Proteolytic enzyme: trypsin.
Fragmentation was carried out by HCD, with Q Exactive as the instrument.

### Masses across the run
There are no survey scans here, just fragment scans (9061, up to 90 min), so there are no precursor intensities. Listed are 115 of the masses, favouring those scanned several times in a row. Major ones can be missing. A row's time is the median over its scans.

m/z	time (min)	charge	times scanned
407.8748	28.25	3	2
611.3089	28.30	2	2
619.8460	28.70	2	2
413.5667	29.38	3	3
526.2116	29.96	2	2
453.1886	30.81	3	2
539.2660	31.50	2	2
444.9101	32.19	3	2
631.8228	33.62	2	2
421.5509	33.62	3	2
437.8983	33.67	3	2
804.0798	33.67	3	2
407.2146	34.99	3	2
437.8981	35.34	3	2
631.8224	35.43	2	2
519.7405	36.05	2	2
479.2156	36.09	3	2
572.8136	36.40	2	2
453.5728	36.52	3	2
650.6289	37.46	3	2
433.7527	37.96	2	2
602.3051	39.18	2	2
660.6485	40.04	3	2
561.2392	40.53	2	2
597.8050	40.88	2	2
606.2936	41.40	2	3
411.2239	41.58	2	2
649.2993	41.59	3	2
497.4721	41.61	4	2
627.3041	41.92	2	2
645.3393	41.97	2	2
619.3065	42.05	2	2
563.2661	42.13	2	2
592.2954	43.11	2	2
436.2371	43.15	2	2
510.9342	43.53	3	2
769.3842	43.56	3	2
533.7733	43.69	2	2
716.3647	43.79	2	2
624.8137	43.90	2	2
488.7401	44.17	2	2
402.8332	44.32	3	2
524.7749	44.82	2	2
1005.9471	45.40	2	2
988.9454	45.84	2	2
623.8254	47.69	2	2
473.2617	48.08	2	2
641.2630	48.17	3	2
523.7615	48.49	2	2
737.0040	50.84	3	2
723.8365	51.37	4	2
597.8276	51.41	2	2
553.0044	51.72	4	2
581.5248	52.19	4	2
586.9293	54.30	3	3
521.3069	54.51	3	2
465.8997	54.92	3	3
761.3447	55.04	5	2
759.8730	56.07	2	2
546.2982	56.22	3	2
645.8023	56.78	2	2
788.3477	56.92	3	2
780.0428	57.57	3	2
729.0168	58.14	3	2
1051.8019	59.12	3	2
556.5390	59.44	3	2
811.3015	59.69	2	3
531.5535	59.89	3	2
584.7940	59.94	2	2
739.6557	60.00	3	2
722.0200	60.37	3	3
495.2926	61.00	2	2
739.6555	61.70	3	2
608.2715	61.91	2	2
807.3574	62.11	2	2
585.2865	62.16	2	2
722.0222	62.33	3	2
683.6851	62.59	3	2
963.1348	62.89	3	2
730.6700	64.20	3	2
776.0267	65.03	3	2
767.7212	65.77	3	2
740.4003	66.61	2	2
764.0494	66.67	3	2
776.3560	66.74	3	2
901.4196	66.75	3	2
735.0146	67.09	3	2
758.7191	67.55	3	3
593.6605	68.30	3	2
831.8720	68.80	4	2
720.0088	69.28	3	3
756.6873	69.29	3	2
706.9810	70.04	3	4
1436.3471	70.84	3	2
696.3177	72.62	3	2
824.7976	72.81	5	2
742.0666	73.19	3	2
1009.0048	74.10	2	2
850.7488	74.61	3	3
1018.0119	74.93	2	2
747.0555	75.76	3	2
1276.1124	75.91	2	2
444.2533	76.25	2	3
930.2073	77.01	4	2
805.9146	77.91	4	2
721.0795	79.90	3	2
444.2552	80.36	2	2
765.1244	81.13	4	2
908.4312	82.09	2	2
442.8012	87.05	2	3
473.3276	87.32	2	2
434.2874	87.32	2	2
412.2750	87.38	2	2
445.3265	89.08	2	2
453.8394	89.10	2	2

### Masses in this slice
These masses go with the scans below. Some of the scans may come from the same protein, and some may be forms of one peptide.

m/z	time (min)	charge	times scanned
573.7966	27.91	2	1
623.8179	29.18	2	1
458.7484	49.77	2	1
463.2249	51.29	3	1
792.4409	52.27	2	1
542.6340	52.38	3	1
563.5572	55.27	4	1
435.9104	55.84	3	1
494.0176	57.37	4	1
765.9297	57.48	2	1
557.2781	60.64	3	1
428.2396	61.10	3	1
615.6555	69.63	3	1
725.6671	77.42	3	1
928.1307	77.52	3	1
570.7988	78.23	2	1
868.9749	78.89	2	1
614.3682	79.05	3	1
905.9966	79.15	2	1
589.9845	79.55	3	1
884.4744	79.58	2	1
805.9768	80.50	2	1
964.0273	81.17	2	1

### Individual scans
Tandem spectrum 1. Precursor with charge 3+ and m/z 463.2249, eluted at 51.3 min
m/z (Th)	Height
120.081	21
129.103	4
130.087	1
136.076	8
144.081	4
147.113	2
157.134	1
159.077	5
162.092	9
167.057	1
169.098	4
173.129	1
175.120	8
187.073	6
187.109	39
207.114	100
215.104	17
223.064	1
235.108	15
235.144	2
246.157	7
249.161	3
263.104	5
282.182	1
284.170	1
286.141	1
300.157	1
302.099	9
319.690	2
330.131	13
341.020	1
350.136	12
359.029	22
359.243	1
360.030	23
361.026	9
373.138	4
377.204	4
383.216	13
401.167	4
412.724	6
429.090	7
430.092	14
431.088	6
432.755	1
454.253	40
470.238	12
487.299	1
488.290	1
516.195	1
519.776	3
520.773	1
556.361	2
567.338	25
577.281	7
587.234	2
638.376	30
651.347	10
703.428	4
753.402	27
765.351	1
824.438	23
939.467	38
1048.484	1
Matched peaks: y1 +R 175.120; y2 +A 246.157; y3 +H 383.216; y4 +A 454.253; y5 +L 567.338; y5^2+ 284.170; y6 +A 638.376; y6^2+ 319.690; y7 +D 753.402; y7^2+ 377.204; y8 +A 824.438; y8^2+ 412.724; y9 +D 939.467; y9^2+ 470.238; y10^2+ +V 519.776; y11^2+ +D 577.281; b2 +SF 235.108; b3 +D 350.136; a2 207.114; int DA-28 159.077; int DA 187.073; int DV-28 187.109; int DV 215.104; int FD 263.104; int VDA 286.141; int DAL 300.157; int DAD 302.099; int DVD 330.131; int DADA 373.138; int DVDA 401.167; imm(F) 120.081
First choice: SFDVDADALAHAR (confident, 99%)

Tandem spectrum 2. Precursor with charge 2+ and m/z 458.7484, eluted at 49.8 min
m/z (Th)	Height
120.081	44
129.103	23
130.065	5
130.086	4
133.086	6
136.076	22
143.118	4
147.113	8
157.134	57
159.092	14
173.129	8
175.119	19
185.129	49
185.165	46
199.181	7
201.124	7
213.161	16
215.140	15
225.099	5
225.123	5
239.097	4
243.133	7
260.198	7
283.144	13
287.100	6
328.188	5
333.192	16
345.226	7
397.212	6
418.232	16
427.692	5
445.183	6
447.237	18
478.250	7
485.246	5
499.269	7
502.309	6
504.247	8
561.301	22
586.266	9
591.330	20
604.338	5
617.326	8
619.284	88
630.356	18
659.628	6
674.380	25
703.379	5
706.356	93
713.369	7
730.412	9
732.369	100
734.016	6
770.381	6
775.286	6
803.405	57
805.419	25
Matched peaks: y1 +K 147.113; y2 +W 333.192; y3 +N 447.237; y5 +GD 619.284; y6 +I 732.369; y7 +A 803.405; b2 +LA 185.129; b7 770.381; y1-18 129.103; y1-17 130.086; a2 157.134; int GDN 287.100; imm(W) 159.092
First choice: LAIGDNWK (confident, 99%)

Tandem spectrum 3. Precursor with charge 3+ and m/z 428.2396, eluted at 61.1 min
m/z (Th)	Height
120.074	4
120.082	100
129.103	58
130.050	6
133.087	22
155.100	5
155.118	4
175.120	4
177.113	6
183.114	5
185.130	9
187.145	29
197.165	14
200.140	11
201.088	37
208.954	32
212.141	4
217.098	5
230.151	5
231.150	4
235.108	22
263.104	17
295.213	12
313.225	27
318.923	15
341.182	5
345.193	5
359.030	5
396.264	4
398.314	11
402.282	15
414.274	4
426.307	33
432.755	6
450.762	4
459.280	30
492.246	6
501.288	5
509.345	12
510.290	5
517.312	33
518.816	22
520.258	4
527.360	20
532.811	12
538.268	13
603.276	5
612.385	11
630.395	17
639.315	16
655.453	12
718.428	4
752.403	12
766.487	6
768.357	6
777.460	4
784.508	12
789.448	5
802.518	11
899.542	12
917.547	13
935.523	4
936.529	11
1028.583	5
Matched peaks: b2 +KA 200.140; b3 +L 313.225; b4 +L 426.307; b5 +T 527.360; b6 +K 655.453; b7 +F 802.518; b8 +D 917.547; b8^2+ 459.280; b9^2+ +F 532.811; y2-18 201.088; b2-17 183.114; b3-18 295.213; b5-18 509.345; b7-18 784.508; b8-18 899.542; b8-17^2+ 450.762; a4 398.314; int AL 185.130; int TK-18 212.141; int TK 230.151; int FD-28 235.108; int FD 263.104; int TKFD 492.246; int KFDF 538.268; imm(F) 120.082
First choice: KALLTKFDFEA (confident, 99%)

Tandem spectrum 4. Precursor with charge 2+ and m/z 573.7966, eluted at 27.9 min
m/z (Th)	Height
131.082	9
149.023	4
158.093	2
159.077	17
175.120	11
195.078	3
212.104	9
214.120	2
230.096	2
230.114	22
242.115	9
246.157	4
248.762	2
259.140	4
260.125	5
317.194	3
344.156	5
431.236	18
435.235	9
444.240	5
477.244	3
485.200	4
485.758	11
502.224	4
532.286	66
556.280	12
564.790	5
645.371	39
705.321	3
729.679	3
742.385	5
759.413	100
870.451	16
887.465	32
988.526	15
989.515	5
Matched peaks: y1 +R 175.120; y2 +A 246.157; y3 +A 317.194; y4 +N 431.236; y5 +T 532.286; y6 +L 645.371; y7 +N 759.413; y8 +Q 887.465; y8^2+ 444.240; y9 +T 988.526; b2 +SA 159.077; b3 +T 260.125; b5 +QN 502.224; y1-17 158.093; y7-17 742.385; y8-17 870.451; y8-18^2+ 435.235; y9-18^2+ 485.758; b3-18 242.115; b5-17 485.200; a2 131.082; prec-18^2+ 564.790; int TQ-18 212.104; int TQ 230.114; int TQN 344.156
First choice: SATQNLTNAAR (confident, 99%)

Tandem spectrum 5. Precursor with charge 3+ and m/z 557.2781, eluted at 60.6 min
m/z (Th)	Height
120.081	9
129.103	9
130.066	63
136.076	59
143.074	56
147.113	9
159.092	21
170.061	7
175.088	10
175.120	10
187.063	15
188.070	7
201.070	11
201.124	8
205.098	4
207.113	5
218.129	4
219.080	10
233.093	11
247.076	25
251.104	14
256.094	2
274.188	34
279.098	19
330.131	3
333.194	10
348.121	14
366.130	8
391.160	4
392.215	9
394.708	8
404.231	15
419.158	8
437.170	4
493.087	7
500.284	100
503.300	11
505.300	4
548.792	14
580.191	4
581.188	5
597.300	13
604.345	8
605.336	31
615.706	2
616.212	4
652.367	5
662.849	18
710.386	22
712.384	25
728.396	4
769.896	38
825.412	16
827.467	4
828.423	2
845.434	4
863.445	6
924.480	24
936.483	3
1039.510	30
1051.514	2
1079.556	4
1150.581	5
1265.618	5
Matched peaks: y1 +R 175.120; y2 +V 274.188; y4 +PE 500.284; y6 +LD 728.396; y9^2+ +PRD 548.792; y10^2+ +I 605.336; y11^2+ +D 662.849; y12^2+ +V 712.384; y13^2+ +D 769.896; b2 +MD 247.076; y5-18 597.300; y6-18 710.386; y7-18 825.412; y9-17 1079.556; a2 219.080; int DVD 330.131
First choice: MDVDIPRDLDPEVR (confident, 99%)

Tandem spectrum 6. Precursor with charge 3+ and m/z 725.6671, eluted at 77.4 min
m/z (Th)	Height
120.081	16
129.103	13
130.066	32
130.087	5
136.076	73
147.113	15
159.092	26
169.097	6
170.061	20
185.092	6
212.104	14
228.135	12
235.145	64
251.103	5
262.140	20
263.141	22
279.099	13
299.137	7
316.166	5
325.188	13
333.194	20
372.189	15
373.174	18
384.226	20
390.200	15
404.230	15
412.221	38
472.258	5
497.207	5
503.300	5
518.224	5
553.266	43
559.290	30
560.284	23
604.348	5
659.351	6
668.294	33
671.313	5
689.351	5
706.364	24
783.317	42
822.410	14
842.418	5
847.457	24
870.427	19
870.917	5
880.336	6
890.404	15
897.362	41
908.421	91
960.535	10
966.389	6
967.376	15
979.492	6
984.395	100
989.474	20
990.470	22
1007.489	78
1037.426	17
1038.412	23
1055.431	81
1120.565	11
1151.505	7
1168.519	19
Matched peaks: y1 +K 147.113; y2 +D 262.140; y3 +Q 390.200; y4 +Y 553.266; y5 +D 668.294; y6 +D 783.317; y7 +N 897.362; y8 +S 984.395; y9 +A 1055.431; y10 +L 1168.519; b2 +SP 185.092; b3 +N 299.137; b4 +I 412.221; b5 +F 559.290; b6 +F 706.364; b8 +SD 908.421; b9 +V 1007.489; b10 +L 1120.565; y1-18 129.103; y1-17 130.087; y3-18 372.189; y3-17 373.174; y7-17 880.336; y8-18 966.389; y8-17 967.376; y9-18 1037.426; y9-17 1038.412; y10-17 1151.505; b8-18 890.404; b9-18 989.474; b9-17 990.470; a4 384.226; a9 979.492; int PN 212.104; int NI 228.135; int DY-28 251.103; int DY 279.099; int PNI 325.188; int PNIF 472.258; int FFSD 497.207; imm(F) 120.081; imm(Y) 136.076
First choice: SPNIFFSDVLASNDDYQDK (confident, 99%)

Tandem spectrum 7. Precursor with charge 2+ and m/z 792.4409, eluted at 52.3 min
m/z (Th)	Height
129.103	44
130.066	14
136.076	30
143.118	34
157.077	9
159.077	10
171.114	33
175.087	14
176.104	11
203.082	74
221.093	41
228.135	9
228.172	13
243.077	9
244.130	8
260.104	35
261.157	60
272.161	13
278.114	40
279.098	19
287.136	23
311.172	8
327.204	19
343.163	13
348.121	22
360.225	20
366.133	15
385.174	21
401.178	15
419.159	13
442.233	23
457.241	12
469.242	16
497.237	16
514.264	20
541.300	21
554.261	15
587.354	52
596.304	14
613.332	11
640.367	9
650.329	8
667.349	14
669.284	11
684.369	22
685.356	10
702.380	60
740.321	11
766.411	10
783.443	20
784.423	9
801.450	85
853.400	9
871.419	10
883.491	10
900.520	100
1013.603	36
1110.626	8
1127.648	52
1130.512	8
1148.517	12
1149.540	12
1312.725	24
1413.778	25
Matched peaks: y2 +KN 261.157; y3 +V 360.225; y6 +GGL 587.354; y7 +D 702.380; y8 +V 801.450; y9 +V 900.520; y10 +L 1013.603; y11 +N 1127.648; y13 +GQ 1312.725; y14 +T 1413.778; b2 +AV 171.114; b3 +T 272.161; b5 +GQ 457.241; b7 +NL 684.369; b8 +V 783.443; y2-17 244.130; y7-17 685.356; y8-17 784.423; y9-17 883.491; y11-17 1110.626; b4-18 311.172; b6-17 554.261; b7-17 667.349; b8-17 766.411; a2 143.118; int TG 159.077; int NL 228.135; int VK 228.172; int TGQ 287.136; int NLV 327.204; int DGGL 343.163; int TGQN 401.178
First choice: AVTGQNLVVDGGLVKN (confident, 99%)

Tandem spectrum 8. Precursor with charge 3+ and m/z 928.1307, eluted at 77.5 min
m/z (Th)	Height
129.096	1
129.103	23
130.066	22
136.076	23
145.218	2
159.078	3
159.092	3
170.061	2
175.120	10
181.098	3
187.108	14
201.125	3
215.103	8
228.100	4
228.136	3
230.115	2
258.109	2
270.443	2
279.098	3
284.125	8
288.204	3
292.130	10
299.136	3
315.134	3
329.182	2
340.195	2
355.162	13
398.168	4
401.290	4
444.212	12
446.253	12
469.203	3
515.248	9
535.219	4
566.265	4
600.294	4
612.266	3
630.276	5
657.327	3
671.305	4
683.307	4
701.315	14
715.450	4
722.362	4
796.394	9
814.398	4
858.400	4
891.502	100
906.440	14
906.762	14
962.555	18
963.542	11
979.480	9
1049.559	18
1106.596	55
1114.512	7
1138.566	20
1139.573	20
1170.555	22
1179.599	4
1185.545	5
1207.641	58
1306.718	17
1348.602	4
Matched peaks: y1 +R 175.120; y2 +L 288.204; y3 +I 401.290; y7 891.502; y7^2+ 446.253; y9 +SA 1049.559; y10 +G 1106.596; y11 +T 1207.641; y12 +V 1306.718; b2 +DV 215.103; b5 +SAA 444.212; b6 +A 515.248; b7 +D 630.276; b8 +A 701.315; b9 +L 814.398; b12 +GNE 1114.512; b13 +A 1185.545; b14 +Y 1348.602; b3-18 284.125; b4-18 355.162; b7-18 612.266; b8-18 683.307; b9-18 796.394; a2 187.108; int SA 159.078; int VT 201.125; int QV 228.136; int SAA 230.115; int AAD 258.109; int YQ 292.130; int NEA 315.134; int QVT 329.182; imm(Y) 136.076
First choice: DVSAAADALGNEAYQVTGSAPTYEILR (probable, 90%)

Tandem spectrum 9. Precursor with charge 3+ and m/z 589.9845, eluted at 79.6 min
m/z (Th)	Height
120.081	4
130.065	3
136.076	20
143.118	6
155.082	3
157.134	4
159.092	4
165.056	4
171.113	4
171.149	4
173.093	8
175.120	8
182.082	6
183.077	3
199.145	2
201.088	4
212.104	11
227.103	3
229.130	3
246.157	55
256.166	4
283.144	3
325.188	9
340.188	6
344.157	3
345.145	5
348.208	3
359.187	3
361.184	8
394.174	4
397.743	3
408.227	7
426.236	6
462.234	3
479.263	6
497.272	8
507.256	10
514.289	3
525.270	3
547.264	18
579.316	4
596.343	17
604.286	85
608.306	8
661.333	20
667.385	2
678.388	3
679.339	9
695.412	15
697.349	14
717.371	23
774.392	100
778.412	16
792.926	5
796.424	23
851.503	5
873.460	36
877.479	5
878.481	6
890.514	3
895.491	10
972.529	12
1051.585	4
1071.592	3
Matched peaks: y1 +R 175.120; y2 +A 246.157; y3 +D 361.184; y4 +W 547.264; y5 +G 604.286; y6 +L 717.371; y6^2+ 359.187; y7 +G 774.392; y8 +V 873.460; y9 +V 972.529; y10 +V 1071.592; b2 +EA 201.088; b5 +PNL 525.270; b7 +TA 697.349; b8 +V 796.424; b9 +V 895.491; b11 +VG 1051.585; y2-17 229.130; y3-17 344.157; b2-18 183.077; b4-18 394.174; b5-18 507.256; b6-18 608.306; b7-18 679.339; b8-18 778.412; b9-18 877.479; a2 173.093; a5 497.272; int AV-28 143.118; int AV 171.113; int VV-28 171.149; int VV 199.145; int PN 212.104; int VVG 256.166; int PNL 325.188; int PNLT 426.236; int PNLTAV 596.343; imm(W) 159.092
First choice: EAPNLTAVVVGLGWDAR (confident, 99%)

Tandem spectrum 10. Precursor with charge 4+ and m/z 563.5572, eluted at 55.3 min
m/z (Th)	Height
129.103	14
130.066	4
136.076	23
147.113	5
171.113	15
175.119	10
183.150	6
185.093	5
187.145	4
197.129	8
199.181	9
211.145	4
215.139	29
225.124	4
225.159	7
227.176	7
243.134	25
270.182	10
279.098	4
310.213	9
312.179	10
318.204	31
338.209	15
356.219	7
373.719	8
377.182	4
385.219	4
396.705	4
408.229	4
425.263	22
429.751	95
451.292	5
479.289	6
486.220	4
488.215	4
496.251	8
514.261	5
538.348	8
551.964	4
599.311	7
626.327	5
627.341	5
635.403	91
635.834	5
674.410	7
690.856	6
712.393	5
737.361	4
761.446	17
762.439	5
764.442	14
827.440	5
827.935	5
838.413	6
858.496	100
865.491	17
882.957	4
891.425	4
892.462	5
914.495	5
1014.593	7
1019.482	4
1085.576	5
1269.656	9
Matched peaks: y1 +R 175.119; y2 +H 312.179; y3 +L 425.263; y4 +I 538.348; y5 +P 635.403; y5^2+ 318.204; y6 +E 764.442; y7 +T 865.491; y9 +GY 1085.576; y11 +PS 1269.656; y15^2+ 827.440; y15^3+ 551.964; b2 +EL 243.134; b3 +I 356.219; y6-18^2+ 373.719; y11-18^2+ 626.327; y12-17^2+ 690.856; y16-18^2+ 882.957; b2-18 225.124; b3-18 338.209; b4-18 451.292; a2 215.139; int PI-28 183.150; int PS 185.093; int LI-28 199.181; int PI 211.145; int LI 227.176; int GAKQ 385.219; imm(Y) 136.076; y15^2+ 13C 827.935
First choice: ELILEGAKQPSGYTEPILHR (confident, 99%)
Apparently also in the isolation window: IGVPSATEIIK (2+, m/z 564.34): y1 147.113; b2 171.113; b3 270.182; y6 674.410; y7 761.446; y8 858.496

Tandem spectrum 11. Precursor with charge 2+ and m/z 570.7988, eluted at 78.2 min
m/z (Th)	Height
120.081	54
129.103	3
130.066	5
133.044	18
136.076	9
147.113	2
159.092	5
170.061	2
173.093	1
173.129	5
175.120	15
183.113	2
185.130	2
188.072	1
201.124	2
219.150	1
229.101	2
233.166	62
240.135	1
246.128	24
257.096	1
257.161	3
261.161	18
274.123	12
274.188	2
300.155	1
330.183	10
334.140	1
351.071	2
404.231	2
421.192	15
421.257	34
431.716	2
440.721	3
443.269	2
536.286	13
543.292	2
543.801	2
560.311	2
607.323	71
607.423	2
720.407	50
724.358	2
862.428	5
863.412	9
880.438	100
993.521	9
Matched peaks: y1 +R 175.120; y2 +V 274.188; y3 +F 421.257; y4 +D 536.286; y5 +A 607.323; y6 +I 720.407; y7 +C(cam) 880.438; y7^2+ 440.721; y8 +L 993.521; b2 +FL 261.161; b3 +C(cam) 421.192; y2-17 257.161; y3-17 404.231; y7-18 862.428; y7-17 863.412; y7-18^2+ 431.716; a2 233.166; int IA 185.130; int LC(cam)-28 246.128; int LC(cam) 274.123; int IAD 300.155; int ADF 334.140; imm(F) 120.081; imm(C(cam)) 133.044
First choice: FLC(cam)IADFVR (confident, 99%)

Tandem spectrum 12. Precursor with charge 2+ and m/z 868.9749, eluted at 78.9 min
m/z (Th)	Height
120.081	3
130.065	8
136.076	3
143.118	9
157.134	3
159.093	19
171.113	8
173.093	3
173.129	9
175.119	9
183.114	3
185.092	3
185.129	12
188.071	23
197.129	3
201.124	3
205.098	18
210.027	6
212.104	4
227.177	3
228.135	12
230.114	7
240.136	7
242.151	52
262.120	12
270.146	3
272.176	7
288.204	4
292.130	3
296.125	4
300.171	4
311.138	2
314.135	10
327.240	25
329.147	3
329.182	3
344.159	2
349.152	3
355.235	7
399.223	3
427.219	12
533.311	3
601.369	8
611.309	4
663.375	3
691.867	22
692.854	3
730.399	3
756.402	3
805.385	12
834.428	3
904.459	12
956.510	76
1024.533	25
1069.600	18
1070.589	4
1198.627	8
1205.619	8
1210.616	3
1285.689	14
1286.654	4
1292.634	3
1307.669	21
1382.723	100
Matched peaks: y1 +R 175.119; y2 +L 288.204; y5 +LAE 601.369; y8 +PEE 956.510; y9 +L 1069.600; y10 +E 1198.627; y12 +PS 1382.723; y12^2+ 691.867; b2 +LA 185.129; b3 +G 242.151; b4 +L 355.235; a2 157.134; a4 327.240; int GL-28 143.118; int GL 171.113; int PS 185.092; int PSE-18 296.125; int PSE 314.135; int LPSE 427.219
First choice: LAGLPSELPEELAELR (confident, 99%)

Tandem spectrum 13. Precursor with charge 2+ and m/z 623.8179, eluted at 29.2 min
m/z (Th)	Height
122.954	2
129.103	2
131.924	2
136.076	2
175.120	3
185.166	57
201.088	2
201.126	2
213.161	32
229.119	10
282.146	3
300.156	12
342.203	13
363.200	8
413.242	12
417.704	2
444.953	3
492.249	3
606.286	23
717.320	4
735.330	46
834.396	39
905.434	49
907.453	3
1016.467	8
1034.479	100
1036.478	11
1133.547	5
Matched peaks: y1 +R 175.120; y3 +ST 363.200; y5 +NE 606.286; y6 +E 735.330; y7 +V 834.396; y7^2+ 417.704; y8 +A 905.434; y9 +E 1034.479; y10 +V 1133.547; b2 +IV 213.161; b3 +E 342.203; b4 +A 413.242; y6-18 717.320; y9-18 1016.467; a2 185.166; int EA 201.088; int VE-28 201.126; int VE 229.119; int VEA-18 282.146; int VEA 300.156
First choice: IVEAVENESTR (confident, 99%)

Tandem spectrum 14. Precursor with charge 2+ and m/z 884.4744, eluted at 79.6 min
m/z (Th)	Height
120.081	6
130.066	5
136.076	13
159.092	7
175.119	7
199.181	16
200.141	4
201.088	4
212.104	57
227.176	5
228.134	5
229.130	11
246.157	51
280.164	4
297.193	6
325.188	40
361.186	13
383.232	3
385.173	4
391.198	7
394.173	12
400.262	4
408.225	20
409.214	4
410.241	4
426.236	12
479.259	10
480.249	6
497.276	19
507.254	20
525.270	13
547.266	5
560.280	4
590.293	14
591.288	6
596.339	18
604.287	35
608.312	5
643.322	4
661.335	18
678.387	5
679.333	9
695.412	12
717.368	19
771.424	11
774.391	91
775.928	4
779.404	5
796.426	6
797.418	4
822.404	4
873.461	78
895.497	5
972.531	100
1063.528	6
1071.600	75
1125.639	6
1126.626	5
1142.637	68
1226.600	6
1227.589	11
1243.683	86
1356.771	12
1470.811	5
The same neutral mass as scan 9, at another charge and at about the same time. Shared peaks include that scan's y3, y4, y5, y6, y7, y8, y9 and y10.
Matched peaks: y1 +R 175.119; y2 +A 246.157; y3 +D 361.186; y4 +W 547.266; y5 +G 604.287; y6 +L 717.368; y7 +G 774.391; y8 +V 873.461; y9 +V 972.531; y10 +V 1071.600; y11 +A 1142.637; y12 +T 1243.683; y13 +L 1356.771; y14 +N 1470.811; b2 +EA 201.088; b5 +PNL 525.270; b8 +TAV 796.426; b9 +V 895.497; y2-17 229.130; y15-17^2+ 775.928; b4-18 394.173; b5-18 507.254; b6-18 608.312; b8-17 779.404; a5 497.276; int NL-28 200.141; int PN 212.104; int NL 228.134; int PNL 325.188; int PNLT 426.236; int PNLTAV 596.339; imm(W) 159.092
First choice: EAPNLTAVVVGLGWDAR (confident, 99%)

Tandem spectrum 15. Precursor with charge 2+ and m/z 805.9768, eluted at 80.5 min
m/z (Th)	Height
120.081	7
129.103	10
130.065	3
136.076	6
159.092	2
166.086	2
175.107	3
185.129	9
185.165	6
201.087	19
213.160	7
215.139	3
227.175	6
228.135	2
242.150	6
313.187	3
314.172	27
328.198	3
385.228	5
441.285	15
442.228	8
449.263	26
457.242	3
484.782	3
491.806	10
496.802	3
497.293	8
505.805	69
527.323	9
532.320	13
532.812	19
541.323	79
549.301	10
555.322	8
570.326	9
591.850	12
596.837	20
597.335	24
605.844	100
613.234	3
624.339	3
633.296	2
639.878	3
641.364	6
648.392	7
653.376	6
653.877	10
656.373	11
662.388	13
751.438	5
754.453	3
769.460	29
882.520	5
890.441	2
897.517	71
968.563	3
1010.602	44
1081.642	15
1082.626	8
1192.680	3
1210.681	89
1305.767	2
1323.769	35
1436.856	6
Matched peaks: y2 +VG 175.107; b4 328.198; b5 +L 441.285; b6 +N 555.322; b7 +T 656.373; b8 +I 769.460; b8^2+ 385.228; b9 +Q 897.517; b9^2+ 449.263; b10 +I 1010.602; b10^2+ 505.805; b11 +A 1081.642; b11^2+ 541.323; b12 +E 1210.681; b12^2+ 605.844; b13 +L 1323.769; b13^2+ 662.388; b14 +L 1436.856; b10-18^2+ 496.802; b10-17^2+ 497.293; b11-18^2+ 532.320; b11-17^2+ 532.812; b12-18 1192.680; b12-18^2+ 596.837; b12-17^2+ 597.335; b13-18 1305.767; b13-18^2+ 653.376; b13-17^2+ 653.877; int AL 185.129; int LV-28 185.165; int AE 201.087; int LV 213.160; int TI 215.139; int LL 227.175; int LN 228.135; int IQ 242.150; int QIA 313.187; int IAE 314.172; int QIAE 442.228; int NTIQ 457.242
First choice: KGAALNTIQIAELLVG (confident, 99%)

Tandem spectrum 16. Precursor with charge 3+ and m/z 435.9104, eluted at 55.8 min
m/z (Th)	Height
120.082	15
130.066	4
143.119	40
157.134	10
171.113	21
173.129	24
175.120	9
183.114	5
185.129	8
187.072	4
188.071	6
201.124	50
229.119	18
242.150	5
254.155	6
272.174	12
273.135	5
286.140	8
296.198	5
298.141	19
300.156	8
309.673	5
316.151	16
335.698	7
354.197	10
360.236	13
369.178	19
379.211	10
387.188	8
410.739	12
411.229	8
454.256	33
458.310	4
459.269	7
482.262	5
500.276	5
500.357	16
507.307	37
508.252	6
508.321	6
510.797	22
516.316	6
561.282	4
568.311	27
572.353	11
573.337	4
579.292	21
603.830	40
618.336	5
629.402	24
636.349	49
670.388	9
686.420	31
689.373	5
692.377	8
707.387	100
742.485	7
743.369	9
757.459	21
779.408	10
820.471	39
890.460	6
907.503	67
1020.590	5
Matched peaks: y3 +GRK 360.236; y4 +F 507.307; y4^2+ 254.155; y5 +E 636.349; y6 +A 707.387; y6^2+ 354.197; y7 +L 820.471; y7^2+ 410.739; y8 +S 907.503; y8^2+ 454.256; y9 +L 1020.590; y9^2+ 510.797; y10^2+ +D 568.311; y10^3+ 379.211; y11^2+ +A 603.830; b2 +VA 171.113; b3 +D 286.140; y5-18 618.336; y5-18^2+ 309.673; y6-18 689.373; a2 143.119; int LA-28 157.134; int LS-28 173.129; int LS-18 183.114; int LA 185.129; int AD 187.072; int LS 201.124; int DL 229.119; int DLS-18 298.141; int ADL 300.156; int DLS 316.151; int ADLS 387.188; imm(F) 120.082
First choice: VADLSLAEFGRK (confident, 99%)

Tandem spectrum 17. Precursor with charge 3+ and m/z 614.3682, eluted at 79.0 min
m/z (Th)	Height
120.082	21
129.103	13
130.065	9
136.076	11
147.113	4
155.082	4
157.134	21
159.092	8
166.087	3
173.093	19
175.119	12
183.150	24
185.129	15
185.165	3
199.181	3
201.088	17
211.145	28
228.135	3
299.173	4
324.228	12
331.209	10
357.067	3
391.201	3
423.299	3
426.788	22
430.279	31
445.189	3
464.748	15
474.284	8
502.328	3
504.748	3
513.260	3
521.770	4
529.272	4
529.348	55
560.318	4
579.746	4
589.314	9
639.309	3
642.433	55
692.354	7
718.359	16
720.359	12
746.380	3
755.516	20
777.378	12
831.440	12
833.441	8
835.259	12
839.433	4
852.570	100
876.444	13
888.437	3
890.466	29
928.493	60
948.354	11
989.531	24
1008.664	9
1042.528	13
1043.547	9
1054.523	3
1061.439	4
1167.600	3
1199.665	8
Matched peaks: y1 +R 175.119; y3 +VG 331.209; y4 +V 430.279; y5 +V 529.348; y6 +I 642.433; y7 +L 755.516; y8 +P 852.570; y8^2+ 426.788; y10 +GV 1008.664; b3 +FKD 391.201; b6 +SEL 720.359; b7 +I 833.441; b8 +G 890.466; b9 +V 989.531; b11 +PL 1199.665; int PL-28 183.150; int PL 211.145; int PLI 324.228; int VPLI 423.299; imm(F) 120.082
First choice: FKDSELIGVPLIVVVGR (confident, 99%)

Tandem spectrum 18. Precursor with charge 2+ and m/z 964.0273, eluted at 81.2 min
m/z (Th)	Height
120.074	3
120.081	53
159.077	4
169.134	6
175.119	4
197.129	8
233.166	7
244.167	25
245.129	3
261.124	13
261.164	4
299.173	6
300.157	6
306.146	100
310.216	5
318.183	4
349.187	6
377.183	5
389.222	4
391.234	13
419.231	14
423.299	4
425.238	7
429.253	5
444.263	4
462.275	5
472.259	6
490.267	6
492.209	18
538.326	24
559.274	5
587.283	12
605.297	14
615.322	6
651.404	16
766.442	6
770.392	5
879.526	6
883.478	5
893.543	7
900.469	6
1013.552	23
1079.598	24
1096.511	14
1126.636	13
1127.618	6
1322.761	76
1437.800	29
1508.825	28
Matched peaks: y2 +PK 244.167; y5 +EAD 559.274; y8 +DLI 900.469; y9 +L 1013.552; y10 +I 1126.636; y12 +PV 1322.761; y13 +D 1437.800; y14 +A 1508.825; b2 +TG 159.077; b3 +F 306.146; b4 +I 419.231; b5 +A 490.267; b6 +D 605.297; b5-18 472.259; b6-18 587.283; a4 391.234; a5 462.275; int PV-28 169.134; int PV 197.129; int IAD 300.157; int PVI 310.216; int GFI 318.183; int GFIA 389.222; int PVIL 423.299; int DPVI 425.238; int PVILD 538.326; imm(F) 120.081
First choice: TGFIADPVILDLIEADPK (confident, 99%)

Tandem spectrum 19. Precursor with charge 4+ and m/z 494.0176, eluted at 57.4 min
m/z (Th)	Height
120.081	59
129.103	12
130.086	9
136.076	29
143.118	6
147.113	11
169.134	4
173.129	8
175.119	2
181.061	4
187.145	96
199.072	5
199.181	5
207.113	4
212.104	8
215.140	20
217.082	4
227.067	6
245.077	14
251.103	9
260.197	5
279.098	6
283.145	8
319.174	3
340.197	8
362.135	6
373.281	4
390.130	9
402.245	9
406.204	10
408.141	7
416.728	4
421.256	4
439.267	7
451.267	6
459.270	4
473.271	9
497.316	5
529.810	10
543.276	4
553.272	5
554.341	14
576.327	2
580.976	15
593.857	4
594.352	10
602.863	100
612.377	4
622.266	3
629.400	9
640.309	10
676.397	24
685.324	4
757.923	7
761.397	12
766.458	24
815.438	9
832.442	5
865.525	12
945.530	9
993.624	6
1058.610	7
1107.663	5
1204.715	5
Matched peaks: y1 +K 147.113; y2 +I 260.197; y3 +L 373.281; y3^2+ 187.145; y5 +QQ 629.400; y6 +H 766.458; y7 +V 865.525; y8 +K 993.624; y8^2+ 497.316; y9 +N 1107.663; y9^2+ 554.341; y10 +P 1204.715; y10^2+ 602.863; y10^3+ 402.245; y11^2+ +F 676.397; y11^3+ 451.267; y12^2+ +Y 757.923; y13^2+ +D 815.438; b2 +TL 215.140; b5 +EDY 622.266; y1-18 129.103; y1-17 130.086; y5-17 612.377; y10-17^2+ 594.352; int PN 212.104; int ED-28 217.082; int ED-18 227.067; int ED 245.077; int DY-28 251.103; int DY 279.098; int PNK 340.197; int EDY-18 390.130; int EDY 408.141; int PNKV 439.267; int PNKVH 576.327; imm(F) 120.081; imm(Y) 136.076
First choice: TLEDYFPNKVHQQLIK (confident, 99%)

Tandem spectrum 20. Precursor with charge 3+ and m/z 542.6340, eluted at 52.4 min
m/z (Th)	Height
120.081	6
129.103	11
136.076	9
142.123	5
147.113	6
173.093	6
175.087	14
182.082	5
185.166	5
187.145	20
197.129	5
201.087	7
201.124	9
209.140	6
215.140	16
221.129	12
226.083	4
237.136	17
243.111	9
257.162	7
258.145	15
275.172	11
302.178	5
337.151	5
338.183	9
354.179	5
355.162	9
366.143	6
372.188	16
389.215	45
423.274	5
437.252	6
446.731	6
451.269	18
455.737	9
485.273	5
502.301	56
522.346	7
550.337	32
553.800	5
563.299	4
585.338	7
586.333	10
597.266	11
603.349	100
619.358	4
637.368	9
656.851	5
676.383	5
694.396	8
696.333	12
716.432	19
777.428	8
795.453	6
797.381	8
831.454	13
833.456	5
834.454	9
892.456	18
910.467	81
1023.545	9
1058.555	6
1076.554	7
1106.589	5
Matched peaks: y1 +K 147.113; y2 +Q 275.172; y3 +N 389.215; y4 +L 502.301; y5 +T 603.349; y5^2+ 302.178; y6 +L 716.432; y7 +D 831.454; y10 +SGT 1076.554; y12^2+ +HV 656.851; b2 +LT 215.140; b4 +VH 451.269; b5 +V 550.337; b6 +S 637.368; b7 +G 694.396; b9 +TD 910.467; b9^2+ 455.737; b10 +L 1023.545; y1-18 129.103; y2-18 257.162; y2-17 258.145; y3-17 372.188; y4-17 485.273; y5-18 585.338; y10-18 1058.555; b2-18 197.129; b6-18 619.358; b7-18 676.383; b8-18 777.428; b9-18 892.456; b9-18^2+ 446.731; b11-18 1106.589; b11-18^2+ 553.800; a2 187.145; a4 423.274; a5 522.346; int TV 201.124; int VH-28 209.140; int VH 237.136; int NQ 243.111; int TVH 338.183; int TVHV 437.252
First choice: LTVHVSGTDLTLNQK (confident, 99%)

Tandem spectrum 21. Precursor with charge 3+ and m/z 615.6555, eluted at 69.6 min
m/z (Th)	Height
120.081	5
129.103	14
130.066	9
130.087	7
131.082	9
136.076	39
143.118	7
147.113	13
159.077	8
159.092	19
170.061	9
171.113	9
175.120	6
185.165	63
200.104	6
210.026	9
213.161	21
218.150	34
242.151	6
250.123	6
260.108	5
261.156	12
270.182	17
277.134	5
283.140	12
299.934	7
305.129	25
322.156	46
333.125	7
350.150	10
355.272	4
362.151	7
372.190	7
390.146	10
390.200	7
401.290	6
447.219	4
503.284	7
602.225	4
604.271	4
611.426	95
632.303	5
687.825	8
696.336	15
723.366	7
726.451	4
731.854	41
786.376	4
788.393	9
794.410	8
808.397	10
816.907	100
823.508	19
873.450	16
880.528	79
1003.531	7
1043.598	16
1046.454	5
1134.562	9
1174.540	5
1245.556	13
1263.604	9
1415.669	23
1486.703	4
Matched peaks: y1 +K 147.113; y2 +A 218.150; y4 +ND 447.219; y10 1134.562; y11 +E 1263.604; y11^2+ 632.303; y12^2+ +Q 696.336; y13^2+ +A 731.854; y14^2+ +L 788.393; y15^2+ +G 816.907; y16^2+ +L 873.450; b2 +VL 213.161; b3 +G 270.182; y1-18 129.103; y1-17 130.087; y12-17^2+ 687.825; y15-17^2+ 808.397; a2 185.165; int GLA 242.151
First choice: VLGLAQEMADRLTNDAK (confident, 99%)
Apparently also in the isolation window: WYGPDPILIR (2+, m/z 615.34): y1 175.120; b2 350.150; y3 401.290; y5 611.426; y6 726.451; y7 823.508; y8 880.528; y9 1043.598

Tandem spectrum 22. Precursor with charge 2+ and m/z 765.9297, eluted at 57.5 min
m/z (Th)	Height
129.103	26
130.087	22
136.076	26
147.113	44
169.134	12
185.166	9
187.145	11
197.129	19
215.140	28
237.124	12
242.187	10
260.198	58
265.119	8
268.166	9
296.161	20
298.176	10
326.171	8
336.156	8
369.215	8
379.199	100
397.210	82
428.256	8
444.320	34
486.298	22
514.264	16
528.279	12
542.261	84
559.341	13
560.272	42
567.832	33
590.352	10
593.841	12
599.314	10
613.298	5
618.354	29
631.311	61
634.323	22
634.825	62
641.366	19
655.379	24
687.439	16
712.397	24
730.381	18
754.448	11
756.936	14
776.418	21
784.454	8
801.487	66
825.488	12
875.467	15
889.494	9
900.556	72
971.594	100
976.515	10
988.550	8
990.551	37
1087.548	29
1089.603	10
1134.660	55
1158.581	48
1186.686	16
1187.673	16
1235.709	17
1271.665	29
Matched peaks: y1 +K 147.113; y6 590.352; y8 +AD 776.418; y9 +L 889.494; y10 +T 990.551; y11 +V 1089.603; y12 +P 1186.686; y12^2+ 593.841; b7 754.448; b8 +A 825.488; y1-18 129.103; y1-17 130.087; b3-18 326.171; a2 215.140
First choice: EITPVTLADGTVVSK selected as M+1 (probable, 90%)

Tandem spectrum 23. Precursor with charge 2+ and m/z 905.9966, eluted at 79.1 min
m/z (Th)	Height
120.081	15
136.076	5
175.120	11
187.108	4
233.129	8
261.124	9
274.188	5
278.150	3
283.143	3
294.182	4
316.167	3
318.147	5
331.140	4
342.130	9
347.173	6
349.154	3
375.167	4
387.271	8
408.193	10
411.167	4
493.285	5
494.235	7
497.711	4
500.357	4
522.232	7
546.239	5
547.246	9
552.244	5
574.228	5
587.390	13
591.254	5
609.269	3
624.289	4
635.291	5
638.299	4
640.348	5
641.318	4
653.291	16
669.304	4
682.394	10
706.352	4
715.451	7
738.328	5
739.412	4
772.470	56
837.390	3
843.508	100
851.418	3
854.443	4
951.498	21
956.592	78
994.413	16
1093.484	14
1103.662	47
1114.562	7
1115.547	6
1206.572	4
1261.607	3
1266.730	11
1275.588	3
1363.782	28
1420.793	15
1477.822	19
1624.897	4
Matched peaks: y1 +R 175.120; y2 +V 274.188; y3 +L 387.271; y4 +L 500.357; y5 +S 587.390; y6 +Q 715.451; y7 +G 772.470; y8 +A 843.508; y9 +I 956.592; y10 +F 1103.662; y11 +Y 1266.730; y12 +P 1363.782; y12^2+ 682.394; y13 +G 1420.793; y14 +G 1477.822; y14^2+ 739.412; y15 +F 1624.897; b2 +VS 187.108; b3-18 316.167; b8-18 837.390; int PY-28 233.129; int PY 261.124; int GPY 318.147; int SFGG 349.154; int GGPY 375.167; int PYF 408.193; imm(F) 120.081; imm(Y) 136.076
First choice: VSFGGPYFIAGQSLLVR (confident, 99%)

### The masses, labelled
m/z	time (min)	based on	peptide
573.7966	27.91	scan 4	SATQNLTNAAR
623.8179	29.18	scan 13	IVEAVENESTR
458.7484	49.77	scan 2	LAIGDNWK
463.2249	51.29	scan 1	SFDVDADALAHAR
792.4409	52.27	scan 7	AVTGQNLVVDGGLVKN
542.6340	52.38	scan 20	LTVHVSGTDLTLNQK
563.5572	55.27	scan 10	ELILEGAKQPSGYTEPILHR
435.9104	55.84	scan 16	VADLSLAEFGRK
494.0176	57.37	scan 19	TLEDYFPNKVHQQLIK
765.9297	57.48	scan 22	EITPVTLADGTVVSK selected as M+1
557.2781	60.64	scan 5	MDVDIPRDLDPEVR
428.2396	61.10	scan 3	KALLTKFDFEA
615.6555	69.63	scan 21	VLGLAQEMADRLTNDAK
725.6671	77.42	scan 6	SPNIFFSDVLASNDDYQDK
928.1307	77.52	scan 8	DVSAAADALGNEAYQVTGSAPTYEILR
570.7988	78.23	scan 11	FLC(cam)IADFVR
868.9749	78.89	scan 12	LAGLPSELPEELAELR
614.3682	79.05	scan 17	FKDSELIGVPLIVVVGR
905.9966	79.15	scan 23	VSFGGPYFIAGQSLLVR
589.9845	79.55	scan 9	EAPNLTAVVVGLGWDAR
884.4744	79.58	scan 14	EAPNLTAVVVGLGWDAR
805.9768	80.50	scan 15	KGAALNTIQIAELLVG
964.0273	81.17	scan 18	TGFIADPVILDLIEADPK